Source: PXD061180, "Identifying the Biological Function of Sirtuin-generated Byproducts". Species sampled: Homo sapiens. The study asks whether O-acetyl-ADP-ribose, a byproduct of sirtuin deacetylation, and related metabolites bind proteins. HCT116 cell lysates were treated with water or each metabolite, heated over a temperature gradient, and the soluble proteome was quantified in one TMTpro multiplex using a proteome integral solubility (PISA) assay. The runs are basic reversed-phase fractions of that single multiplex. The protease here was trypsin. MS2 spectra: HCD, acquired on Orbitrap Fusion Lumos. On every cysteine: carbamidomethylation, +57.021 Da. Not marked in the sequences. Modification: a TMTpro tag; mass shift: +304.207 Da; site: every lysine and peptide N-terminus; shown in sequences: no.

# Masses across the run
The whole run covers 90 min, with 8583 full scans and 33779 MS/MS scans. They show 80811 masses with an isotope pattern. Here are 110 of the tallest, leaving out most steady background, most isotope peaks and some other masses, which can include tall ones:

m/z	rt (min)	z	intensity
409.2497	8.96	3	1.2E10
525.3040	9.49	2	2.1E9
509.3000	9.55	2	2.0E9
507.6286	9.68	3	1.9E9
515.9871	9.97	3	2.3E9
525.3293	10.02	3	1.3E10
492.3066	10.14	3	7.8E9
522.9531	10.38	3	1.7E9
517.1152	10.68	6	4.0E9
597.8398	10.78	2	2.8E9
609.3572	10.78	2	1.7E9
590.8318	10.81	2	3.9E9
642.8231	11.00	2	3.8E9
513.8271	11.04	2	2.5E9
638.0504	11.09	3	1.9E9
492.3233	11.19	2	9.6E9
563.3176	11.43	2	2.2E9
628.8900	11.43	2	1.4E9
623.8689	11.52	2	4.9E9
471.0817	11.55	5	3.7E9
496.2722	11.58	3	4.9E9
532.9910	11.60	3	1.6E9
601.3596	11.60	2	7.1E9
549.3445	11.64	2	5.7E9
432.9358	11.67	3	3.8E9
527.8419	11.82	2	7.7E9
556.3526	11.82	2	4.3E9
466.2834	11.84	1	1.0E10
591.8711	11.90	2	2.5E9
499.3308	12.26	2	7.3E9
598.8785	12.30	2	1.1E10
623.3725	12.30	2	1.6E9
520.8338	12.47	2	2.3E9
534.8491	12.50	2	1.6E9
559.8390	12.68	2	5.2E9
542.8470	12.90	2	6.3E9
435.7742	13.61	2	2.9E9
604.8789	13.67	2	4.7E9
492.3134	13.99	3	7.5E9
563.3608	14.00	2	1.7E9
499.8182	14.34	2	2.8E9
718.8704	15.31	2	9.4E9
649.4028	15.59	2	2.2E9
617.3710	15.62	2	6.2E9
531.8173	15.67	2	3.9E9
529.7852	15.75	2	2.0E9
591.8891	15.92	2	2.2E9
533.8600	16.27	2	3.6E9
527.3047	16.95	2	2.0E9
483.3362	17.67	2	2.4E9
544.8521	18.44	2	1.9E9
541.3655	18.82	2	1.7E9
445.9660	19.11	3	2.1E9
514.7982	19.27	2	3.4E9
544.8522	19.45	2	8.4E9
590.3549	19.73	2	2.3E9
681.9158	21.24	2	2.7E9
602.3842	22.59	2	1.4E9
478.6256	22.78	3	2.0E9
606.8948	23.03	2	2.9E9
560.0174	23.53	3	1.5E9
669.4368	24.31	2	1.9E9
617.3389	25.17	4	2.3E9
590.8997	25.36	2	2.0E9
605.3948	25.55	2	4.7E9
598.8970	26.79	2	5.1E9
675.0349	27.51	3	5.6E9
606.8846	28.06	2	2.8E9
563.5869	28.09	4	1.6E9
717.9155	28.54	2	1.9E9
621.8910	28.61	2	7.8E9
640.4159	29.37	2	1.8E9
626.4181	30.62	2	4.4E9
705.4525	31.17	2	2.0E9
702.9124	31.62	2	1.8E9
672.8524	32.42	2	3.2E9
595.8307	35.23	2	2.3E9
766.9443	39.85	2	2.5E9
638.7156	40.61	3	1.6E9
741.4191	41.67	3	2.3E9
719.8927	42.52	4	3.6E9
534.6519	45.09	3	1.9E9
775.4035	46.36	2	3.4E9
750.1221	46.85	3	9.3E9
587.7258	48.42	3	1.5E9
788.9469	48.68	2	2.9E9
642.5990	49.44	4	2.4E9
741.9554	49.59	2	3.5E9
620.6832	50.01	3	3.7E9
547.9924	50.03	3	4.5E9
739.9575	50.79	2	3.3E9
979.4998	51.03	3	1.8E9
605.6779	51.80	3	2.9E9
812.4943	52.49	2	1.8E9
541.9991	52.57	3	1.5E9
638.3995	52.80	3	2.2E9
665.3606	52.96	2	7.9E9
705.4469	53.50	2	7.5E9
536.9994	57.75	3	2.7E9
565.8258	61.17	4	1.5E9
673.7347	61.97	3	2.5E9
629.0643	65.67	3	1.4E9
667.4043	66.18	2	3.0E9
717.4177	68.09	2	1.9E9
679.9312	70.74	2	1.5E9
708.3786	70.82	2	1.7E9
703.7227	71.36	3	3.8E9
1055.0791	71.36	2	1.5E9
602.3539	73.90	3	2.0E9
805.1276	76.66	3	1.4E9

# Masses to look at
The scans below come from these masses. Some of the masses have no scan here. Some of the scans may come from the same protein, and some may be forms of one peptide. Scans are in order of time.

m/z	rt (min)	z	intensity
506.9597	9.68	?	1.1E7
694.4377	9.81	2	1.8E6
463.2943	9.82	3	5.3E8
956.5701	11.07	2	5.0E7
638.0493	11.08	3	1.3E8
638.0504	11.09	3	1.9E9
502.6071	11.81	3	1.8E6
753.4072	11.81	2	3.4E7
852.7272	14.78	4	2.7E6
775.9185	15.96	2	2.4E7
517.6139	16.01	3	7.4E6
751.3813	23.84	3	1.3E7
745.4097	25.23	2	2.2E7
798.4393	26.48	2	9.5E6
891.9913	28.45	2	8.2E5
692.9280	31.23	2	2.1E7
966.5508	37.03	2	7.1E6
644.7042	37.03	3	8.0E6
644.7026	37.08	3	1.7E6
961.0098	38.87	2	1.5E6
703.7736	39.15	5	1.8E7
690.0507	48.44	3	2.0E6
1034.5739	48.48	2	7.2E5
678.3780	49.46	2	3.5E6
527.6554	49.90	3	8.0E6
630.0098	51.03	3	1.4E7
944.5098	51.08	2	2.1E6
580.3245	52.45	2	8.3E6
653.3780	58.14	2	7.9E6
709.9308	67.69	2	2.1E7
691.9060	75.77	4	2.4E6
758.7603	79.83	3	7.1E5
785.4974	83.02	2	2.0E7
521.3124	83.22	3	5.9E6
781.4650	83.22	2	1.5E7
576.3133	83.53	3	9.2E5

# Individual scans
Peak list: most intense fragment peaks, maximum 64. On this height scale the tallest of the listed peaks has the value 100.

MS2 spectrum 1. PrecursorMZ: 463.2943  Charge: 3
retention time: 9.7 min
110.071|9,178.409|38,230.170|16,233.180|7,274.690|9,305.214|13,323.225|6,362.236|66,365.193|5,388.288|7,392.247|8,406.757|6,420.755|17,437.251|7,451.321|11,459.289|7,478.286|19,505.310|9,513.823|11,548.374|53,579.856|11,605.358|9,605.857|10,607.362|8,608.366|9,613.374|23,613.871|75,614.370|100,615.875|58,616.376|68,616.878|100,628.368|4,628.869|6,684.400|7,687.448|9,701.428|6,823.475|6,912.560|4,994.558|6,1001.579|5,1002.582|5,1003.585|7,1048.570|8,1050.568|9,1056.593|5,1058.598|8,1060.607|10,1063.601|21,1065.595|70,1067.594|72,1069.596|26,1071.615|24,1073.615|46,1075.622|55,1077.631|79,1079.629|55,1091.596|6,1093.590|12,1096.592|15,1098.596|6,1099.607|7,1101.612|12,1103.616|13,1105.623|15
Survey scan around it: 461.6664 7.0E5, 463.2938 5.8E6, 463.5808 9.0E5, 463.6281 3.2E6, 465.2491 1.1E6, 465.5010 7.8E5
Labelled peaks: {"y1": 451.321, "y2": 548.374, "y2++": 274.690, "y6++": 513.823, "b1": 362.236, "b2": 459.289, "b4": 684.400, "b5++": 420.755, "y3-NH3": 687.448, "y5-NH3": 912.560, "y6-NH3++": 505.310, "b5-NH3": 823.475, "tag ion": 305.214}
Shortlist:
- GPPQRPK | 90%
From: Eukaryotic translation initiation factor 4B (EIF4B, P23588)

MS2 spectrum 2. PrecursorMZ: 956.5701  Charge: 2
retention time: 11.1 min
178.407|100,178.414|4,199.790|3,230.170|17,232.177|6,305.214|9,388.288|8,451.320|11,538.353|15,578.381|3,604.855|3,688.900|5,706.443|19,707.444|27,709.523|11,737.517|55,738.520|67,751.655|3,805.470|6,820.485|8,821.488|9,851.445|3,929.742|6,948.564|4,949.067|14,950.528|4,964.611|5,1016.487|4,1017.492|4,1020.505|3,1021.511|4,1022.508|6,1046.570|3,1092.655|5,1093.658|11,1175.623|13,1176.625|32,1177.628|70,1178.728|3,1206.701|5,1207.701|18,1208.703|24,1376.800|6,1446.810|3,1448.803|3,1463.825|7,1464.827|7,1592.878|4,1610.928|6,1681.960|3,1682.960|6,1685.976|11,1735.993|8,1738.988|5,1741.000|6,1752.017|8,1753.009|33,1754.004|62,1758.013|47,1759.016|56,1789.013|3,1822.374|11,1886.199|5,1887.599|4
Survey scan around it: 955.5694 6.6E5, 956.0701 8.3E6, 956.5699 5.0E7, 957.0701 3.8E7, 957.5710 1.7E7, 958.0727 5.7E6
Labelled peaks: {"y1": 451.320, "y2": 538.353, "y4": 706.443, "y5": 820.485, "y8": 1175.623, "b1": 737.517, "b4": 1092.655, "b5": 1206.701, "a1": 709.523, "tag ion": 305.214}
Shortlist:
- KPEENPASK | 95%
From: Eukaryotic translation initiation factor 4B (EIF4B, P23588)

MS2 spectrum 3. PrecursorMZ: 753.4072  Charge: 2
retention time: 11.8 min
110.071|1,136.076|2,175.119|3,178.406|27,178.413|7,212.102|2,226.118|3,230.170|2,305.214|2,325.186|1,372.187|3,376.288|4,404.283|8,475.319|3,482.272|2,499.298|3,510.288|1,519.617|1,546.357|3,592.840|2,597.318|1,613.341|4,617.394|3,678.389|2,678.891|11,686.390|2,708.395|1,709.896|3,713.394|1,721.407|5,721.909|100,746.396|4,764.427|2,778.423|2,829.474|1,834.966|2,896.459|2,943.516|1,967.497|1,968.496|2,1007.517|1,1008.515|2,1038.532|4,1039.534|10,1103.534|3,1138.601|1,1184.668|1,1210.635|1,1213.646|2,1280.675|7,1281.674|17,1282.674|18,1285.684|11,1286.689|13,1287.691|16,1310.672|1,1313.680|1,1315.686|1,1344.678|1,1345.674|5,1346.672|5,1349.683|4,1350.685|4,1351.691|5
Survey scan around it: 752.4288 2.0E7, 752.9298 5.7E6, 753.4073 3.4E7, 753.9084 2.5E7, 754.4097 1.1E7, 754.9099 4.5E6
Labelled peaks: {"y1": 175.119, "y4": 499.298, "y5": 613.341, "b1": 404.283, "b2": 475.319, "b3": 546.357, "b4": 617.394, "b5": 764.427, "b7": 1007.517, "y4-NH3": 482.272, "y8-CH4SO": 896.459, "y9-CH4SO": 967.497, "y10-CH4SO": 1038.532, "b6-CH4SO": 829.474, "b7-CH4SO": 943.516, "b10-H2O": 1313.680, "a1": 376.288, "precursor-CH4SO++": 721.407, "tag ion": 305.214}
Shortlist:
- VAAAM(+15.99)ENPNLR | 90%
From: Cytosolic iron-sulfur assembly component 2A (CIAO2A, Q9H5X1)

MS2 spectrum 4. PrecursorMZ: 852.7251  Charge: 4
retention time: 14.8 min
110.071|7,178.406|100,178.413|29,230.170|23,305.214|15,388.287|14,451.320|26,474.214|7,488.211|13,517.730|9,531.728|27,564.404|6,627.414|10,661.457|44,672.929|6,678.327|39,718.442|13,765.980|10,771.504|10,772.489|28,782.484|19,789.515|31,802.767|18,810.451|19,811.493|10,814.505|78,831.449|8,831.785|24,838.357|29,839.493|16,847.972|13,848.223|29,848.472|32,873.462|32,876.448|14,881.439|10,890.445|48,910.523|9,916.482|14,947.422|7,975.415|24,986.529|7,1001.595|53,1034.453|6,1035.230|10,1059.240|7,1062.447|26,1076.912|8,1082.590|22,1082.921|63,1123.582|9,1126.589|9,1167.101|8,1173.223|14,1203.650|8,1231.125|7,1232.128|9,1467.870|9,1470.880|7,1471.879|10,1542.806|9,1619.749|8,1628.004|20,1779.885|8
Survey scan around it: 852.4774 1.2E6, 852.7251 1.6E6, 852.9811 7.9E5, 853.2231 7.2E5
Labelled peaks: {"y1": 451.320, "y2": 564.404, "y3": 661.457, "y4": 789.515, "y6": 1001.595, "y8++": 765.980, "y9": 1628.004, "y9++": 814.505, "y13++": 1173.223, "y13+++": 782.484, "y14+++": 811.493, "y16+++": 910.523, "b3": 678.327, "b4": 838.357, "b5": 975.415, "b5++": 488.211, "b6": 1062.447, "b6++": 531.728, "b10": 1779.885, "b10++": 890.445, "b13++": 1203.650, "b13+++": 802.767, "b15+++": 873.462, "y4-H2O": 771.504, "y4-NH3": 772.489, "b10-H2O++": 881.439, "a5": 947.422, "a6": 1034.453, "precursor-H2O++++": 847.972, "precursor-NH3++++": 848.223, "internal-KPP": 627.414, "internal-PTSK": 718.442, "internal-PPKPD": 839.493, "immonium H": 110.071, "tag ion": 305.214, "precursor-NH3++++ 13C": 848.472}
Shortlist:
- EEDCHSPTSKPPKPDQPLK picked at isotope +1 | 99%
From: Eukaryotic translation initiation factor 4B (EIF4B, P23588)

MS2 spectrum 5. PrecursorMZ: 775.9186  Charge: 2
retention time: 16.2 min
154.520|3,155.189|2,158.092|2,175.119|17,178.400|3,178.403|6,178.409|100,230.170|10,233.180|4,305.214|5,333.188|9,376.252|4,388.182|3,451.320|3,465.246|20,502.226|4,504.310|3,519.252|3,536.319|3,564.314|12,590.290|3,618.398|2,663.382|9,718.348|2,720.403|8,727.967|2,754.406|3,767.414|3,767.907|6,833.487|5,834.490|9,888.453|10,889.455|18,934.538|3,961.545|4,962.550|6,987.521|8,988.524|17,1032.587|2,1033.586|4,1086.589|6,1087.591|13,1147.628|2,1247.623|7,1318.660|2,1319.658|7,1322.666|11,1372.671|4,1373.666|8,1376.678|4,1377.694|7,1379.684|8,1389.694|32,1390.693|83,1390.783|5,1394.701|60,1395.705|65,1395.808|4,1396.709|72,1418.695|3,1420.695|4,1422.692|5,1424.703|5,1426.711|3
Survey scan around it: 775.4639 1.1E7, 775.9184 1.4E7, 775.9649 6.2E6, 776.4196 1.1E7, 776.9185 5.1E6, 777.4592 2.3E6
Labelled peaks: {"y1": 175.119, "y4": 519.252, "y5": 590.290, "y6": 718.348, "y8": 888.453, "y9": 987.521, "y10": 1086.589, "b1": 465.246, "b2": 564.314, "b3": 663.382, "b4": 720.403, "b5": 833.487, "b6": 961.545, "b7": 1032.587, "y1-NH3": 158.092, "y3-NH3": 388.182, "y4-NH3": 502.226, "a2": 536.319, "tag ion": 305.214}
Shortlist:
- CVVGIQANTER | 99%
From: Fumarate hydratase, mitochondrial (FH, P07954)

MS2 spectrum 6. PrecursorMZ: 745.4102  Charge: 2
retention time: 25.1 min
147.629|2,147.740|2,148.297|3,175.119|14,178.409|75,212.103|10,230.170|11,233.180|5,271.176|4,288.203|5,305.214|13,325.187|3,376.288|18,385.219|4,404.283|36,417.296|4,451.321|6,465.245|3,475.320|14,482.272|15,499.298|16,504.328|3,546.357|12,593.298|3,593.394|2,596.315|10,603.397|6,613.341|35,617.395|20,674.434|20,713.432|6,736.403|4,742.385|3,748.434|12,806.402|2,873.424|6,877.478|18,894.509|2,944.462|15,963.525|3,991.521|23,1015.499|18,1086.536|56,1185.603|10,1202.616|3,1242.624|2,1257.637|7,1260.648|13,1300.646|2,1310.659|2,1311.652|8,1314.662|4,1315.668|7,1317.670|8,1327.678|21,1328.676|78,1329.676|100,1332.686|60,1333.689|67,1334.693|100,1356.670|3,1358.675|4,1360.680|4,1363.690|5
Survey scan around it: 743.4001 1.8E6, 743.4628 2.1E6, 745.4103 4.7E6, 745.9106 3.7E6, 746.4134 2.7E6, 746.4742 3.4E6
Compared with scan 3, the neutral mass is about 15.99 Da lighter. The peaks in common include scan 3's b1, b2, b3, b4, y1, y4 and y5. Shifted by that mass: scan 3's b5 to 748.434, b7 to 991.521.
Labelled peaks: {"y1": 175.119, "y2": 288.203, "y4": 499.298, "y5": 613.341, "y6": 742.385, "y7": 873.424, "y8": 944.462, "y9": 1015.499, "y10": 1086.536, "b1": 404.283, "b2": 475.320, "b3": 546.357, "b4": 617.395, "b5": 748.434, "b6": 877.478, "b7": 991.521, "b9": 1202.616, "y2-NH3": 271.176, "y3-NH3": 385.219, "y4-NH3": 482.272, "y5-NH3": 596.315, "a1": 376.288, "a7": 963.525, "precursor-H2O++": 736.403, "internal-PNL": 325.187, "tag ion": 305.214}
Shortlist:
- VAAAMENPNLR | 99%
From: Cytosolic iron-sulfur assembly component 2A (CIAO2A, Q9H5X1)

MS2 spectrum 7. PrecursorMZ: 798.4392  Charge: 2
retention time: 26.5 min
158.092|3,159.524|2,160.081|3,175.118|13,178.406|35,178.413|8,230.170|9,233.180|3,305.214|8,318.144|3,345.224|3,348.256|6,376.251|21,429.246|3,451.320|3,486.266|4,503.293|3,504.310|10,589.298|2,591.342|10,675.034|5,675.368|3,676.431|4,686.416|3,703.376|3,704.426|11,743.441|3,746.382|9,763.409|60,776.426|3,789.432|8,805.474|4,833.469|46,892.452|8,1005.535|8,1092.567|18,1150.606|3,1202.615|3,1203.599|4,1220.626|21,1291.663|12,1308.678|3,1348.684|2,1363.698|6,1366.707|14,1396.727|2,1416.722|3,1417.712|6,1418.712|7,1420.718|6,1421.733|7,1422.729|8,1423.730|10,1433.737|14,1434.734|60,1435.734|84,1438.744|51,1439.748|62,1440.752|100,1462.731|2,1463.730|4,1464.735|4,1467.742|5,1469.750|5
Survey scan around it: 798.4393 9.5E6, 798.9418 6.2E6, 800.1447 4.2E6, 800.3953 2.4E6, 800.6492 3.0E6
Labelled peaks: {"y1": 175.118, "y3": 345.224, "y5": 503.293, "y7": 763.409, "y8": 892.452, "y9": 1005.535, "y10": 1092.567, "y11": 1220.626, "b1": 376.251, "b2": 504.310, "b3": 591.342, "b4": 704.426, "b5": 833.469, "b8": 1150.606, "b10": 1308.678, "y1-NH3": 158.092, "y4-NH3": 429.246, "y5-NH3": 486.266, "y7-NH3": 746.382, "y11-H2O": 1202.615, "y11-NH3": 1203.599, "b4-H2O": 686.416, "a1": 348.256, "a4": 676.431, "a5": 805.474, "precursor-H2O++": 789.432, "internal-PYG": 318.144, "internal-PYGTGL": 589.298, "tag ion": 305.214}
Shortlist:
- AQSLEPYGTGLR | 99%
From: KN motif and ankyrin repeat domain-containing protein 2 (KANK2, Q63ZY3)

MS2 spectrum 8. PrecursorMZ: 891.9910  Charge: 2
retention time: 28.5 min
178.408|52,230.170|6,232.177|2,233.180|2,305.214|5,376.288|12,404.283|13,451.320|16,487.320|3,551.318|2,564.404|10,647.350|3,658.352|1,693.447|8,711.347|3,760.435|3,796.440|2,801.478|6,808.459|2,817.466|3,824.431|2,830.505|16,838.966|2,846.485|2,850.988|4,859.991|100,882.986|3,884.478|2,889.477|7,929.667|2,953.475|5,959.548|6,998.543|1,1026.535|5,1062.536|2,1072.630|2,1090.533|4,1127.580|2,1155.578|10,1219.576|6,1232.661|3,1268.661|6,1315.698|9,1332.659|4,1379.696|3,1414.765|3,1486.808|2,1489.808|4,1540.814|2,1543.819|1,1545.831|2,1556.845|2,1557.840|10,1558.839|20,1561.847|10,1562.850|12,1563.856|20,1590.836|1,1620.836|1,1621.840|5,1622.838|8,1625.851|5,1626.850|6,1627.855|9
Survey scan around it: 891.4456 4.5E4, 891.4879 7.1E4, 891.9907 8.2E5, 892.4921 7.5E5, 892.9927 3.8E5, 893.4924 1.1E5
Labelled peaks: {"y1": 451.320, "y2": 564.404, "y3": 693.447, "y4": 830.505, "y5": 959.548, "y6": 1072.630, "y7": 1232.661, "y8": 1379.696, "b1": 404.283, "b2": 551.318, "b3": 711.347, "b4": 824.431, "b5": 953.475, "b6": 1090.533, "b7": 1219.576, "b8": 1332.659, "y8-CH4SO": 1315.698, "b2-CH4SO": 487.320, "b3-CH4SO": 647.350, "b4-CH4SO": 760.435, "b5-CH4SO": 889.477, "b6-CH4SO": 1026.535, "b7-CH4SO": 1155.578, "b8-CH4SO": 1268.661, "a1": 376.288, "a4": 796.440, "a6": 1062.536, "precursor-CH4SO++": 859.991, "precursor-H2O++": 882.986, "tag ion": 305.214}
Shortlist:
- VM(+15.99)CIEHEIK | 99%
From: Signal transducer and activator of transcription 1-alpha/beta (STAT1, P42224)

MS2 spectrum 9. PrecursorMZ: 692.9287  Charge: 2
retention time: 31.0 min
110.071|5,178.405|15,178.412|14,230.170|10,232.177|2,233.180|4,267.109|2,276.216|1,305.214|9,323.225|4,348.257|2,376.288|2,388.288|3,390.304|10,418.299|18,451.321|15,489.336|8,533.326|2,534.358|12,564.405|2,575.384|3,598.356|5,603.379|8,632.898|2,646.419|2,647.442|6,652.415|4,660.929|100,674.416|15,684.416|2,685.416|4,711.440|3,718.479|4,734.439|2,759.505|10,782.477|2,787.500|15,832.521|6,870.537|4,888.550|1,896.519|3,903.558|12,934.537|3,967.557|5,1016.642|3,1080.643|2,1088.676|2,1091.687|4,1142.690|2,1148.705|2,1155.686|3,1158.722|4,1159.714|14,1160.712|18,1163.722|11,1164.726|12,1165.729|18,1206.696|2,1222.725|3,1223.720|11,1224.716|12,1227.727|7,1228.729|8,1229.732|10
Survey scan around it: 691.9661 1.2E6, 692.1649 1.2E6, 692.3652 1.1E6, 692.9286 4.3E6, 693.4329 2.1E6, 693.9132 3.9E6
Labelled peaks: {"y1": 451.321, "y2": 598.356, "y3": 711.440, "y4": 782.477, "y5": 896.519, "y6": 967.557, "b1": 418.299, "b2": 489.336, "b3": 603.379, "b4": 674.416, "b5": 787.500, "b6": 934.537, "y2-CH4SO": 534.358, "y3-CH4SO": 647.442, "y4-CH4SO": 718.479, "y5-CH4SO": 832.521, "y6-CH4SO": 903.558, "b6-CH4SO": 870.537, "a1": 390.304, "a3": 575.384, "a4": 646.419, "a5": 759.505, "precursor-CH4SO++": 660.929, "precursor-NH3++": 684.416, "tag ion": 305.214}
Shortlist:
- IANAIM(+15.99)K | 99%
From: Fumarate hydratase, mitochondrial (FH, P07954)

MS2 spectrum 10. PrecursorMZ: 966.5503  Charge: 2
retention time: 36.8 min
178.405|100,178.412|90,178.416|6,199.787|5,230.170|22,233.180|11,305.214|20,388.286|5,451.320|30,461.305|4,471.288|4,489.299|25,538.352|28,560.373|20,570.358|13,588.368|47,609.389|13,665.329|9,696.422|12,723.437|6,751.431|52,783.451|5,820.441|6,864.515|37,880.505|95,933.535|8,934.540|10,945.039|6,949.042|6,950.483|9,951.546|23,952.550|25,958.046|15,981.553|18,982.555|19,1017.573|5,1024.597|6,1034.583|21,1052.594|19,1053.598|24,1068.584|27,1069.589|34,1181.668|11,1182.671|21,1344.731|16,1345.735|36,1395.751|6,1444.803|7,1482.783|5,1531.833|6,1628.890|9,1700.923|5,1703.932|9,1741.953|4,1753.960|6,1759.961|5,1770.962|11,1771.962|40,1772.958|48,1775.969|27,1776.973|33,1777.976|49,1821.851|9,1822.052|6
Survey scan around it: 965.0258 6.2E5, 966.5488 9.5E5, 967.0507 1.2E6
Labelled peaks: {"y1": 451.320, "y2": 538.352, "y3": 609.389, "y4": 696.422, "y5": 783.451, "y6": 880.505, "y7": 981.553, "y8": 1068.584, "y9": 1181.668, "y10": 1344.731, "b2": 489.299, "b3": 588.368, "b4": 751.431, "b5": 864.515, "b6": 951.546, "b7": 1052.594, "b2-H2O": 471.288, "b3-H2O": 570.358, "b6-H2O": 933.535, "b7-H2O": 1034.583, "a2": 461.305, "a3": 560.373, "a4": 723.437, "a7": 1024.597, "tag ion": 305.214, "b6 13C": 952.550, "y7 13C": 982.555, "b7 13C": 1053.598, "y8 13C": 1069.589}
Shortlist:
- PSVYLSTPSSASK | 99%
From: CD2-associated protein (CD2AP, Q9Y5K6)

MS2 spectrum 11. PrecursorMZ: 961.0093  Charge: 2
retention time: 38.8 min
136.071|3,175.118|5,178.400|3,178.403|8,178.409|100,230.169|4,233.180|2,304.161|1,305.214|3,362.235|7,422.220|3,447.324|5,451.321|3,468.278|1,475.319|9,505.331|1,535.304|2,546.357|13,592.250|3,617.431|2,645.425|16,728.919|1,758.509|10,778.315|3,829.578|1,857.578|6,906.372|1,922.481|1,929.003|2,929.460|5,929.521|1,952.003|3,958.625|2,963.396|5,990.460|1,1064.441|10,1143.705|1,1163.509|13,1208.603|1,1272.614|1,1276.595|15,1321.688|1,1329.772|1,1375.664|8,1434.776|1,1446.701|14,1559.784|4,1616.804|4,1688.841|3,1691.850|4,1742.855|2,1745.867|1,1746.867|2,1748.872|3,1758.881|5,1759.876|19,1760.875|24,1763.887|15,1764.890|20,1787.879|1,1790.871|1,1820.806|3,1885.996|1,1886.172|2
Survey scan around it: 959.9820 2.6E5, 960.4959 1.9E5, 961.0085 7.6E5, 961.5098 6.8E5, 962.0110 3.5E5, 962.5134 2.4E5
Labelled peaks: {"y1": 175.118, "y2": 304.161, "y4": 592.250, "y6": 778.315, "y7": 906.372, "y8": 963.396, "y9": 1064.441, "y10": 1163.509, "y11": 1276.595, "y12": 1375.664, "y13": 1446.701, "y14": 1559.784, "b1": 362.235, "b2": 475.319, "b3": 546.357, "b4": 645.425, "b5": 758.509, "b6": 857.578, "b7": 958.625, "b9": 1143.705, "b11": 1329.772, "a2": 447.324, "a4": 617.431, "a6": 829.578, "precursor-H2O++": 952.003, "tag ion": 305.214}
Shortlist:
- GIAVIVTGQGEQCER | 99%
From: Spastin (SPAST, Q9UBP0)

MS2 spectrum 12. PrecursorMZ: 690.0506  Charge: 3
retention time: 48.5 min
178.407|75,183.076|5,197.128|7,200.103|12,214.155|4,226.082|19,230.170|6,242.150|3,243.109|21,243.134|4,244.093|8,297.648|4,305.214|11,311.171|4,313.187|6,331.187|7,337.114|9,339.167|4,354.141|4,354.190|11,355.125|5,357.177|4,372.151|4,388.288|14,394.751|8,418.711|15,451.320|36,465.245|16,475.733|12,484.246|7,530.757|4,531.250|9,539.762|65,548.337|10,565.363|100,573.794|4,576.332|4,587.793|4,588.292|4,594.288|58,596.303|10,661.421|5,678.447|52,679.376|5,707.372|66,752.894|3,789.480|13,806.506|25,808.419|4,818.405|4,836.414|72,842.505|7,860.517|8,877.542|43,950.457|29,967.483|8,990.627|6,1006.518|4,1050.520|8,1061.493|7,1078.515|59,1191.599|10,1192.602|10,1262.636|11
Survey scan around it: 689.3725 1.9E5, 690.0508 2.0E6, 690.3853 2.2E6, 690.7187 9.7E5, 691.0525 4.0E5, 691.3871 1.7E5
Labelled peaks: {"y1": 451.320, "y2": 565.363, "y3": 678.447, "y4": 806.506, "y5": 877.542, "y6": 990.627, "b1": 465.245, "b2": 594.288, "b3": 707.372, "b4": 836.414, "b5": 950.457, "b6": 1078.515, "b7": 1191.599, "b8": 1262.636, "y2-NH3": 548.337, "y3-NH3": 661.421, "y4-NH3": 789.480, "y5-NH3": 860.517, "b4-H2O": 818.405, "b6-NH3": 1061.493, "a3": 679.376, "a4": 808.419, "a6": 1050.520, "internal-AQ": 200.103, "internal-QI-CO": 214.155, "internal-EN-H2O": 226.082, "internal-QI": 242.150, "internal-NQ": 243.109, "internal-EL": 243.134, "internal-EN": 244.093, "internal-QIA": 313.187, "internal-LEN-H2O": 339.167, "internal-ENQ-H2O": 354.141, "internal-LEN": 357.177, "internal-ENQ": 372.151, "tag ion": 305.214, "b7 13C": 1192.602}
Shortlist:
- CELENQIAQLNK | 99%
From: Centromere protein F (CENPF, P49454)

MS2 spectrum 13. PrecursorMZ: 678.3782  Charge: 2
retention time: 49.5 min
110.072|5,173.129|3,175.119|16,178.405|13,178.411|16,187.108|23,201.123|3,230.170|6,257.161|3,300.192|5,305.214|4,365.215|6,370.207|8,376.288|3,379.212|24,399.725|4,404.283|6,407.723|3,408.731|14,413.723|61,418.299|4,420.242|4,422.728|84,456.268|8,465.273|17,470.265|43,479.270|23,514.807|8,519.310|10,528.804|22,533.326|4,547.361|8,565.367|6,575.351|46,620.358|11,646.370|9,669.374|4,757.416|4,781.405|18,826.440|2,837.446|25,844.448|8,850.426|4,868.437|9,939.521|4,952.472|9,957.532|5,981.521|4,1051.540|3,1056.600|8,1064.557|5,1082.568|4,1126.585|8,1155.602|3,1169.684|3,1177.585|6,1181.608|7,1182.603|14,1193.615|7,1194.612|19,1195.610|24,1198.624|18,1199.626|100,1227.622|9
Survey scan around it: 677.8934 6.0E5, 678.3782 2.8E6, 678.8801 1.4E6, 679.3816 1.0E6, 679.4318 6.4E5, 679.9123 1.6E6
Labelled peaks: {"y1": 175.119, "y5": 575.351, "y7": 837.446, "y8": 952.472, "b1": 404.283, "b2": 519.310, "b4": 781.405, "b5": 868.437, "b6": 981.521, "b7": 1082.568, "y2-NH3": 257.161, "b5-H2O": 850.426, "b7-H2O": 1064.557, "a1": 376.288, "precursor-H2O++": 669.374, "tag ion": 305.214}
Shortlist:
- VDFDSLTVR | 99%
From: CD2-associated protein (CD2AP, Q9Y5K6)

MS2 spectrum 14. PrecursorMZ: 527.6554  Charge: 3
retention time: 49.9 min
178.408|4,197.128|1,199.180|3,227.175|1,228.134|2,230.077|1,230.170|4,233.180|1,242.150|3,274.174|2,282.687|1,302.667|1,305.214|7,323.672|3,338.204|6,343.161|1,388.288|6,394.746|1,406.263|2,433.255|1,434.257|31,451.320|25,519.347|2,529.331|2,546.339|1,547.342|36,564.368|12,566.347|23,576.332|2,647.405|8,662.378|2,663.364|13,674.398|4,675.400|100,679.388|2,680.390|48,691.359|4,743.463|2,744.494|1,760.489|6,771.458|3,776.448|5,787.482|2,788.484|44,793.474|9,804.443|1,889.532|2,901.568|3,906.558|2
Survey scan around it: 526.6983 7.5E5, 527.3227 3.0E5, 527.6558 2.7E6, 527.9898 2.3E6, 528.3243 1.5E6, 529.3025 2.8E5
Labelled peaks: {"y1": 451.320, "y2": 566.347, "y3": 680.390, "y4": 793.474, "y5": 906.558, "b1": 434.257, "b2": 547.342, "b3": 675.400, "b4": 788.484, "b5": 901.568, "y3-H2O": 662.378, "y3-NH3": 663.364, "y4-NH3": 776.448, "y5-NH3": 889.532, "b2-H2O": 529.331, "b4-NH3": 771.458, "a1": 406.263, "a2": 519.347, "a3": 647.405, "a4": 760.489, "internal-LL-CO": 199.180, "internal-LL": 227.175, "internal-LN": 228.134, "internal-ND": 230.077, "internal-LQ": 242.150, "internal-LND": 343.161, "tag ion": 305.214}
Shortlist:
- ELQLLNDK | 99%
From: Centromere protein F (CENPF, P49454)

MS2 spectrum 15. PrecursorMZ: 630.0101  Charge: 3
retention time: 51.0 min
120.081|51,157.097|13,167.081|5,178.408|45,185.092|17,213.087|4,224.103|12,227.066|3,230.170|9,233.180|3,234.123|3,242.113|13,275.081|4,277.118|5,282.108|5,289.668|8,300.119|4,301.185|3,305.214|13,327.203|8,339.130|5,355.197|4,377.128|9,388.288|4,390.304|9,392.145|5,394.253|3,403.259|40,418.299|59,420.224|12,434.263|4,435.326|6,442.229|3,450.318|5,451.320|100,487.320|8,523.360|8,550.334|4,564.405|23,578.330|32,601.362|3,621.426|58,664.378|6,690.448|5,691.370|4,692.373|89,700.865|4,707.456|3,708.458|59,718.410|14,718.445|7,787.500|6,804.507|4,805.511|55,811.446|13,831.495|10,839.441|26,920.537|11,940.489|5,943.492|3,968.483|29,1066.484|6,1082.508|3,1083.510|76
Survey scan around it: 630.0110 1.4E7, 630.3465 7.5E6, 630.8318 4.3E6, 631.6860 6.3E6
Labelled peaks: {"y1": 451.320, "y2": 564.405, "y3": 621.426, "y4": 708.458, "y5": 805.511, "y5++": 403.259, "y6": 920.537, "b1": 418.299, "b2": 578.330, "b3": 692.373, "b4": 839.441, "b5": 968.483, "b6": 1083.510, "y4-H2O": 690.448, "y5-H2O": 787.500, "y5-H2O++": 394.253, "b6-NH3": 1066.484, "a1": 390.304, "a2": 550.334, "a3": 664.378, "a4": 811.446, "a5": 940.489, "internal-PS-CO": 157.097, "internal-PS-H2O": 167.081, "internal-PS": 185.092, "internal-DP": 213.087, "internal-PSG-H2O": 224.103, "internal-PSG": 242.113, "internal-CN": 275.081, "internal-FE": 277.118, "internal-DPS-H2O": 282.108, "internal-DPS": 300.119, "internal-PSGL": 355.197, "internal-FED": 392.145, "immonium F": 120.081, "tag ion": 305.214}
Shortlist:
- LCNFEDPSGLK | 99%
From: BTB/POZ domain-containing protein KCTD9 (KCTD9, Q7L273)

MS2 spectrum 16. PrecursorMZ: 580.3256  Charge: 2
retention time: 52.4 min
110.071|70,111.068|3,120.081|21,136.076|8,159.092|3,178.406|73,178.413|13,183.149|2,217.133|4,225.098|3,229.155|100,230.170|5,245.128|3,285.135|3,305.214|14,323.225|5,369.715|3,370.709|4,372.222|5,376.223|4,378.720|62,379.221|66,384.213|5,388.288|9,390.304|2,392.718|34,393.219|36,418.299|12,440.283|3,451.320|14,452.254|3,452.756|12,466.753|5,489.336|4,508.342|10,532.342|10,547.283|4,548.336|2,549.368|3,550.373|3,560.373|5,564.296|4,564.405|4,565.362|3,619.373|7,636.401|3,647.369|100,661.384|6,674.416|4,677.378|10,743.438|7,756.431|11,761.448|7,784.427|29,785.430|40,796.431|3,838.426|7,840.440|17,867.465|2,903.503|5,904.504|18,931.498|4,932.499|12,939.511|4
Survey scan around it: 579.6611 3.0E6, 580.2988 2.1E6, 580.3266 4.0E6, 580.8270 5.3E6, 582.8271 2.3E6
Labelled peaks: {"y2": 229.155, "y3": 376.223, "b1": 418.299, "b2": 532.342, "b3": 647.369, "b4": 784.427, "b4++": 392.718, "b5": 931.498, "a1": 390.304, "a3": 619.373, "a4": 756.431, "a5": 903.503, "internal-FP-CO": 217.133, "internal-FP": 245.128, "internal-HF": 285.135, "immonium H": 110.071, "immonium F": 120.081, "tag ion": 305.214}
Shortlist:
- LNDHFPL | 80%
From: Fumarate hydratase, mitochondrial (FH, P07954), if the peptide is right

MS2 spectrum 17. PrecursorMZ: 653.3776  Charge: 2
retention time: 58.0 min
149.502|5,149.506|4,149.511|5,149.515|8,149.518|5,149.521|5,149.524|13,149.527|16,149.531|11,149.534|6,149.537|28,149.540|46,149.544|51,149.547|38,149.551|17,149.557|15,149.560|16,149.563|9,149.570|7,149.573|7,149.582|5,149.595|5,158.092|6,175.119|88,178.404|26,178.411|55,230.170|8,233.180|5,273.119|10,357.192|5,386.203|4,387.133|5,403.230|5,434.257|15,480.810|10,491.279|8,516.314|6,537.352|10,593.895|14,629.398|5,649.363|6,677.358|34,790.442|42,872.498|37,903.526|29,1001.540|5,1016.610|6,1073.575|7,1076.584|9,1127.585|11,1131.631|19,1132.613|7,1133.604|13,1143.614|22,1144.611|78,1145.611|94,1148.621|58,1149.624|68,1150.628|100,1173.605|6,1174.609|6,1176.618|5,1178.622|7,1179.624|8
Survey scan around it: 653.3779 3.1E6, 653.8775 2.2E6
Labelled peaks: {"y1": 175.119, "y3": 403.230, "y4": 516.314, "y5": 629.398, "y7": 872.498, "b1": 434.257, "b2": 491.279, "b3": 677.358, "b4": 790.442, "b5": 903.526, "b6": 1016.610, "b7": 1131.631, "y1-NH3": 158.092, "y2-NH3": 273.119, "y3-NH3": 386.203, "a3": 649.363, "internal-GWI": 357.192}
Shortlist:
- EGWILIDR | 99%
From: BTB/POZ domain-containing adapter for CUL3-mediated RhoA degradation protein 2 (TNFAIP1, Q13829) (or a close relative)

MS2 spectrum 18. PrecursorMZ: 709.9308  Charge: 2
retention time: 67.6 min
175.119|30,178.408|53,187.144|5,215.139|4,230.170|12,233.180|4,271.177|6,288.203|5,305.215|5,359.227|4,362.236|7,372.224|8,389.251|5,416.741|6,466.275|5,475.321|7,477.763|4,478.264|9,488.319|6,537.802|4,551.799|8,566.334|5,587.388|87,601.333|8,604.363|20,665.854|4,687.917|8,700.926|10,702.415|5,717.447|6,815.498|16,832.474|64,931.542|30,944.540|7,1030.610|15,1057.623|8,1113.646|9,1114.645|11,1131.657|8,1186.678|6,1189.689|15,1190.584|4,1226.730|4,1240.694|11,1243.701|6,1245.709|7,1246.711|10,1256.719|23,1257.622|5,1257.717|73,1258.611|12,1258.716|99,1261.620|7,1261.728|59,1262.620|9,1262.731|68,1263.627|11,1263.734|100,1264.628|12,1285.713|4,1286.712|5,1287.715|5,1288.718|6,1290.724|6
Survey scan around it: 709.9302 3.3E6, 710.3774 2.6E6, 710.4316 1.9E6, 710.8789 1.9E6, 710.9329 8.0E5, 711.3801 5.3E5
Labelled peaks: {"y1": 175.119, "y2": 288.203, "y3": 389.251, "y4": 488.319, "y5": 587.388, "y6": 702.415, "y7": 815.498, "y8": 944.540, "y9": 1057.623, "b1": 362.236, "b2": 475.321, "b3": 604.363, "b4": 717.447, "b5": 832.474, "b6": 931.542, "b7": 1030.610, "b8": 1131.657, "y2-NH3": 271.177, "y3-NH3": 372.224, "b8-H2O": 1113.646, "b9-H2O": 1226.730, "precursor-H2O++": 700.926, "tag ion": 305.215, "b8-H2O 13C": 1114.645}
Shortlist:
- GLELDVVTIR | 99%
From: Centromere protein F (CENPF, P49454)

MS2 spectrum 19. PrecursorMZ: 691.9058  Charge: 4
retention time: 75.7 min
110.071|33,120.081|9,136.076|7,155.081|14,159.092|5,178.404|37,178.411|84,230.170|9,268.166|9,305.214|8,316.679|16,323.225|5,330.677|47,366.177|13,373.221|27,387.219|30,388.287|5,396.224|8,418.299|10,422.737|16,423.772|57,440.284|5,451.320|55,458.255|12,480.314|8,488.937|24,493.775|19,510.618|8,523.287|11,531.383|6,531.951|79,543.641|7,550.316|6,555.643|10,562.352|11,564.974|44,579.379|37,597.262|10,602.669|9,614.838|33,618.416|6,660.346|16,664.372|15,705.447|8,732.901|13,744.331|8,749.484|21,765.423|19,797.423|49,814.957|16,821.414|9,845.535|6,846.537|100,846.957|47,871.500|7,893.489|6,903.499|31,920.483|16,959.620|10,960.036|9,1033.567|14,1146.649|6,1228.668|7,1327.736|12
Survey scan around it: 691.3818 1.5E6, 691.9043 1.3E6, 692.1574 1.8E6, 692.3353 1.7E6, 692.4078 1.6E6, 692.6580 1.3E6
Labelled peaks: {"y1": 451.320, "y2": 579.379, "y4": 749.484, "y5": 846.537, "y5++": 423.772, "y6": 959.620, "y6++": 480.314, "b2": 523.287, "b3": 660.346, "b3++": 330.677, "b4++": 387.219, "b5++": 422.737, "b6++": 458.255, "b7++": 493.775, "b8++": 550.316, "b9": 1228.668, "b9++": 614.838, "b10": 1327.736, "b10++": 664.372, "b11++": 732.901, "b11+++": 488.937, "b12++": 797.423, "b12+++": 531.951, "b13++": 846.957, "b13+++": 564.974, "b14++": 903.499, "b14+++": 602.669, "b15++": 960.036, "y2-NH3": 562.352, "internal-PG": 155.081, "internal-LPG": 268.166, "internal-EVH": 366.177, "internal-PGLQ": 396.224, "immonium H": 110.071, "tag ion": 305.214}
Shortlist:
- AM(+15.99)HIAAAIEVHEVLLPGLQK | 99%
From: Fumarate hydratase, mitochondrial (FH, P07954)

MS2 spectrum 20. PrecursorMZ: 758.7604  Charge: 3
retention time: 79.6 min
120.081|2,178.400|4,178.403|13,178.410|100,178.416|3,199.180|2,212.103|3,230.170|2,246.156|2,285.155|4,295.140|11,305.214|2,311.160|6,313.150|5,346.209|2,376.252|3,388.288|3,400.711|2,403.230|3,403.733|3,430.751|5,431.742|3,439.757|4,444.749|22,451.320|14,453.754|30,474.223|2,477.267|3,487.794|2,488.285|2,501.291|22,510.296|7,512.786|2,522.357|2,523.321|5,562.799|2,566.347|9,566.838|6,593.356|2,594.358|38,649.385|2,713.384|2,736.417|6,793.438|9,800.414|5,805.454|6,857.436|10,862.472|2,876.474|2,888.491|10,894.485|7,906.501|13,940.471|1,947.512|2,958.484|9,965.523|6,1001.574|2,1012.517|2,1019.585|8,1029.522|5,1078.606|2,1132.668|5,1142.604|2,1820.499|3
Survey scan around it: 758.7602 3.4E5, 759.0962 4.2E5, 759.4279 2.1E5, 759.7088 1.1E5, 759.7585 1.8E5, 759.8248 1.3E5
Labelled peaks: {"y1": 451.320, "y2": 566.347, "y3": 713.384, "y4": 800.414, "y4++": 400.711, "y5": 857.436, "y6": 958.484, "y7": 1029.522, "y8": 1142.604, "y14++": 876.474, "b1": 376.252, "b2": 523.321, "b3": 594.358, "b5": 805.454, "b6": 906.501, "b7": 1019.585, "b8": 1132.668, "y3-CH4SO": 649.385, "y4-CH4SO": 736.417, "y5-CH4SO": 793.438, "y6-CH4SO": 894.485, "y6-H2O": 940.471, "y7-CH4SO": 965.523, "y8-CH4SO": 1078.606, "y8-H2O++": 562.799, "b6-H2O": 888.491, "b7-H2O": 1001.574, "internal-PNT-H2O": 295.140, "internal-PNT": 313.150, "immonium F": 120.081, "tag ion": 305.214}
Shortlist:
- AFAPNTLLLATGSM(+15.99)DK | 99%
From: WD repeat, SAM and U-box domain-containing protein 1 (WDSUB1, Q8N9V3)

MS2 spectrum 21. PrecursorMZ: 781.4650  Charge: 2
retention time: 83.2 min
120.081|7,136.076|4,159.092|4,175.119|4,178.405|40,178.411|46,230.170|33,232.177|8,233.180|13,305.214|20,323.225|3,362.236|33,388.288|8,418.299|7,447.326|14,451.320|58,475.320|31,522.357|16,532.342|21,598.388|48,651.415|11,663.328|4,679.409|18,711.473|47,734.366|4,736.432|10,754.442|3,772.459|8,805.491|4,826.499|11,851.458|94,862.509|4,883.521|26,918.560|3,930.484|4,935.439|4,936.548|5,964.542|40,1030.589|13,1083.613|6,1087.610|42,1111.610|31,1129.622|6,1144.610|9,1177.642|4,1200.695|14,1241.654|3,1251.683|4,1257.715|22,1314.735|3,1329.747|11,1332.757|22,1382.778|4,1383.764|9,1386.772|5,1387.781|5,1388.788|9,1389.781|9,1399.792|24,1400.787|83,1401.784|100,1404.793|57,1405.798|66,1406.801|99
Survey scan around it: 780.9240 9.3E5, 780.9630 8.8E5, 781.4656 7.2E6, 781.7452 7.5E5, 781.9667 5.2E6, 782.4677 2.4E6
Labelled peaks: {"y1": 451.320, "y2": 598.388, "y3": 711.473, "y4": 826.499, "y5": 883.521, "y6": 1030.589, "y7": 1087.610, "y8": 1200.695, "b1": 362.236, "b2": 475.320, "b3": 532.342, "b4": 679.409, "b5": 736.432, "b6": 851.458, "b7": 964.542, "b8": 1111.610, "a2": 447.326, "a4": 651.415, "a7": 936.548, "a8": 1083.613, "precursor-H2O++": 772.459, "immonium F": 120.081, "tag ion": 305.214}
Shortlist:
- GIGFGDIFK | 99%
From: CD2-associated protein (CD2AP, Q9Y5K6)

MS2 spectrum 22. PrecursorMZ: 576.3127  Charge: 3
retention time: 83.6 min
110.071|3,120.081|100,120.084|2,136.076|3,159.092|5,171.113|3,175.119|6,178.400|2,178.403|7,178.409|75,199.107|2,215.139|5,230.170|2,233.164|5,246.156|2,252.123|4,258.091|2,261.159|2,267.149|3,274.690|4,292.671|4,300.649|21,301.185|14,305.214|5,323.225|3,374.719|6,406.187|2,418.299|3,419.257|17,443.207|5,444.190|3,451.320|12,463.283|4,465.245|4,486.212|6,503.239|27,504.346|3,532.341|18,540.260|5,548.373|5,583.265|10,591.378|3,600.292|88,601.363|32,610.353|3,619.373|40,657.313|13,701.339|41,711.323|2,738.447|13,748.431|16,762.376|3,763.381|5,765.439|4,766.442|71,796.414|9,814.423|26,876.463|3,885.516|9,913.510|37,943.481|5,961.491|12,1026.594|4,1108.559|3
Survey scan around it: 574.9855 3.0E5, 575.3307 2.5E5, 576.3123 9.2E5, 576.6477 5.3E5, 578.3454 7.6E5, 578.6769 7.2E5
Labelled peaks: {"y1": 175.119, "y2": 246.156, "y3": 406.187, "y4": 503.239, "y4++": 252.123, "y5": 600.292, "y5++": 300.649, "y6": 701.339, "y7": 814.423, "y8": 961.491, "y9": 1108.559, "b1": 419.257, "b2": 532.341, "b3": 619.373, "b4": 766.442, "b5": 913.510, "b6": 1026.594, "y4-NH3": 486.212, "y5-NH3": 583.265, "y7-H2O": 796.414, "y8-H2O": 943.481, "b3-H2O": 601.363, "b4-H2O": 748.431, "a2": 504.346, "a3": 591.378, "a4": 738.447, "a5": 885.516, "internal-TP-CO": 171.113, "internal-TP": 199.107, "internal-LT": 215.139, "internal-FL-CO": 233.164, "internal-PC": 258.091, "internal-FL": 261.159, "immonium F": 120.081, "tag ion": 305.214}
Shortlist:
- NLSFFLTPPCAR | 99%
From: Signal transducer and activator of transcription 1-alpha/beta (STAT1, P42224)

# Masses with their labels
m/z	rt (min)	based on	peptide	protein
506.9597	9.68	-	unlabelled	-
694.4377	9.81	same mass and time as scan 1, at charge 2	GPPQRPK	EIF4B
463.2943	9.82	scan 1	GPPQRPK	EIF4B
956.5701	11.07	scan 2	KPEENPASK	EIF4B
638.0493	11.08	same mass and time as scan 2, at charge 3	KPEENPASK	EIF4B
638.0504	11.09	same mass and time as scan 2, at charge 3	KPEENPASK	EIF4B
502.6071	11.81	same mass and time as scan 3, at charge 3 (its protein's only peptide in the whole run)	VAAAM(+15.99)ENPNLR	CIAO2A (rests on one peptide)
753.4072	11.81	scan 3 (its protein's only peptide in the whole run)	VAAAM(+15.99)ENPNLR	CIAO2A (rests on one peptide)
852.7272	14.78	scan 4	EEDCHSPTSKPPKPDQPLK picked at isotope +1	EIF4B
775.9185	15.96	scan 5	CVVGIQANTER	FH
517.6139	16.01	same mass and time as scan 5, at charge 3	CVVGIQANTER	FH
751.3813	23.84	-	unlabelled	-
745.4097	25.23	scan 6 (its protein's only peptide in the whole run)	VAAAMENPNLR	CIAO2A (rests on one peptide)
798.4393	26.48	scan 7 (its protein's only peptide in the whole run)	AQSLEPYGTGLR	KANK2 (rests on one peptide)
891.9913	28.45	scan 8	VM(+15.99)CIEHEIK	STAT1
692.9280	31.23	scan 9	IANAIM(+15.99)K	FH
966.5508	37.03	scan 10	PSVYLSTPSSASK	CD2AP
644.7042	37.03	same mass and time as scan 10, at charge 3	PSVYLSTPSSASK	CD2AP
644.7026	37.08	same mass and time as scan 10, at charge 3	PSVYLSTPSSASK	CD2AP
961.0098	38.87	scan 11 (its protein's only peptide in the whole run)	GIAVIVTGQGEQCER	SPAST (rests on one peptide)
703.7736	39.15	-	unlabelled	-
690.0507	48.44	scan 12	CELENQIAQLNK	CENPF
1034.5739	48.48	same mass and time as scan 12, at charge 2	CELENQIAQLNK	CENPF
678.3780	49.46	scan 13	VDFDSLTVR	CD2AP
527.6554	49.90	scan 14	ELQLLNDK	CENPF
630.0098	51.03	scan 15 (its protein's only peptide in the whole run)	LCNFEDPSGLK	KCTD9 (rests on one peptide)
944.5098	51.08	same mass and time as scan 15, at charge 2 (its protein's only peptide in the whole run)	LCNFEDPSGLK	KCTD9 (rests on one peptide)
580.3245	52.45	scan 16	LNDHFPL (uncertain)	FH, if the peptide is right
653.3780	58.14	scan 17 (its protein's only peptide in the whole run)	EGWILIDR	TNFAIP1 (or a close relative) (rests on one peptide)
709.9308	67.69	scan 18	GLELDVVTIR	CENPF
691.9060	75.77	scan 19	AM(+15.99)HIAAAIEVHEVLLPGLQK	FH
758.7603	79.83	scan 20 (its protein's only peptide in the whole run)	AFAPNTLLLATGSM(+15.99)DK	WDSUB1 (rests on one peptide)
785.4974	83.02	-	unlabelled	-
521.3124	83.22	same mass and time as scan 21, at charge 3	GIGFGDIFK	CD2AP
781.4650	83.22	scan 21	GIGFGDIFK	CD2AP
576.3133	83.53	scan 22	NLSFFLTPPCAR	STAT1

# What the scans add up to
- Scans 1, 2 and 4: 3 peptides of Eukaryotic translation initiation factor 4B (EIF4B, P23588). These scans cover residues 327-333, 454-472 and 578-586 of its 611 residues.
- Scans 5, 9 and 19: 3 peptides of Fumarate hydratase, mitochondrial (FH, P07954). These scans cover residues 116-122, 194-213 and 434-444 of its 510 residues. Scan 16 may belong here too.
- Scans 8 and 22: 2 peptides of Signal transducer and activator of transcription 1-alpha/beta (STAT1, P42224). These scans cover residues 153-161 and 483-494 of its 750 residues.
- Scans 10, 13 and 21: 3 peptides of CD2-associated protein (CD2AP, Q9Y5K6). These scans cover residues 213-221, 459-467 and 545-557 of its 639 residues.
- Scans 12, 14 and 18: 3 peptides of Centromere protein F (CENPF, P49454). These scans cover residues 912-919, 2052-2063 and 2382-2391 of its 3114 residues.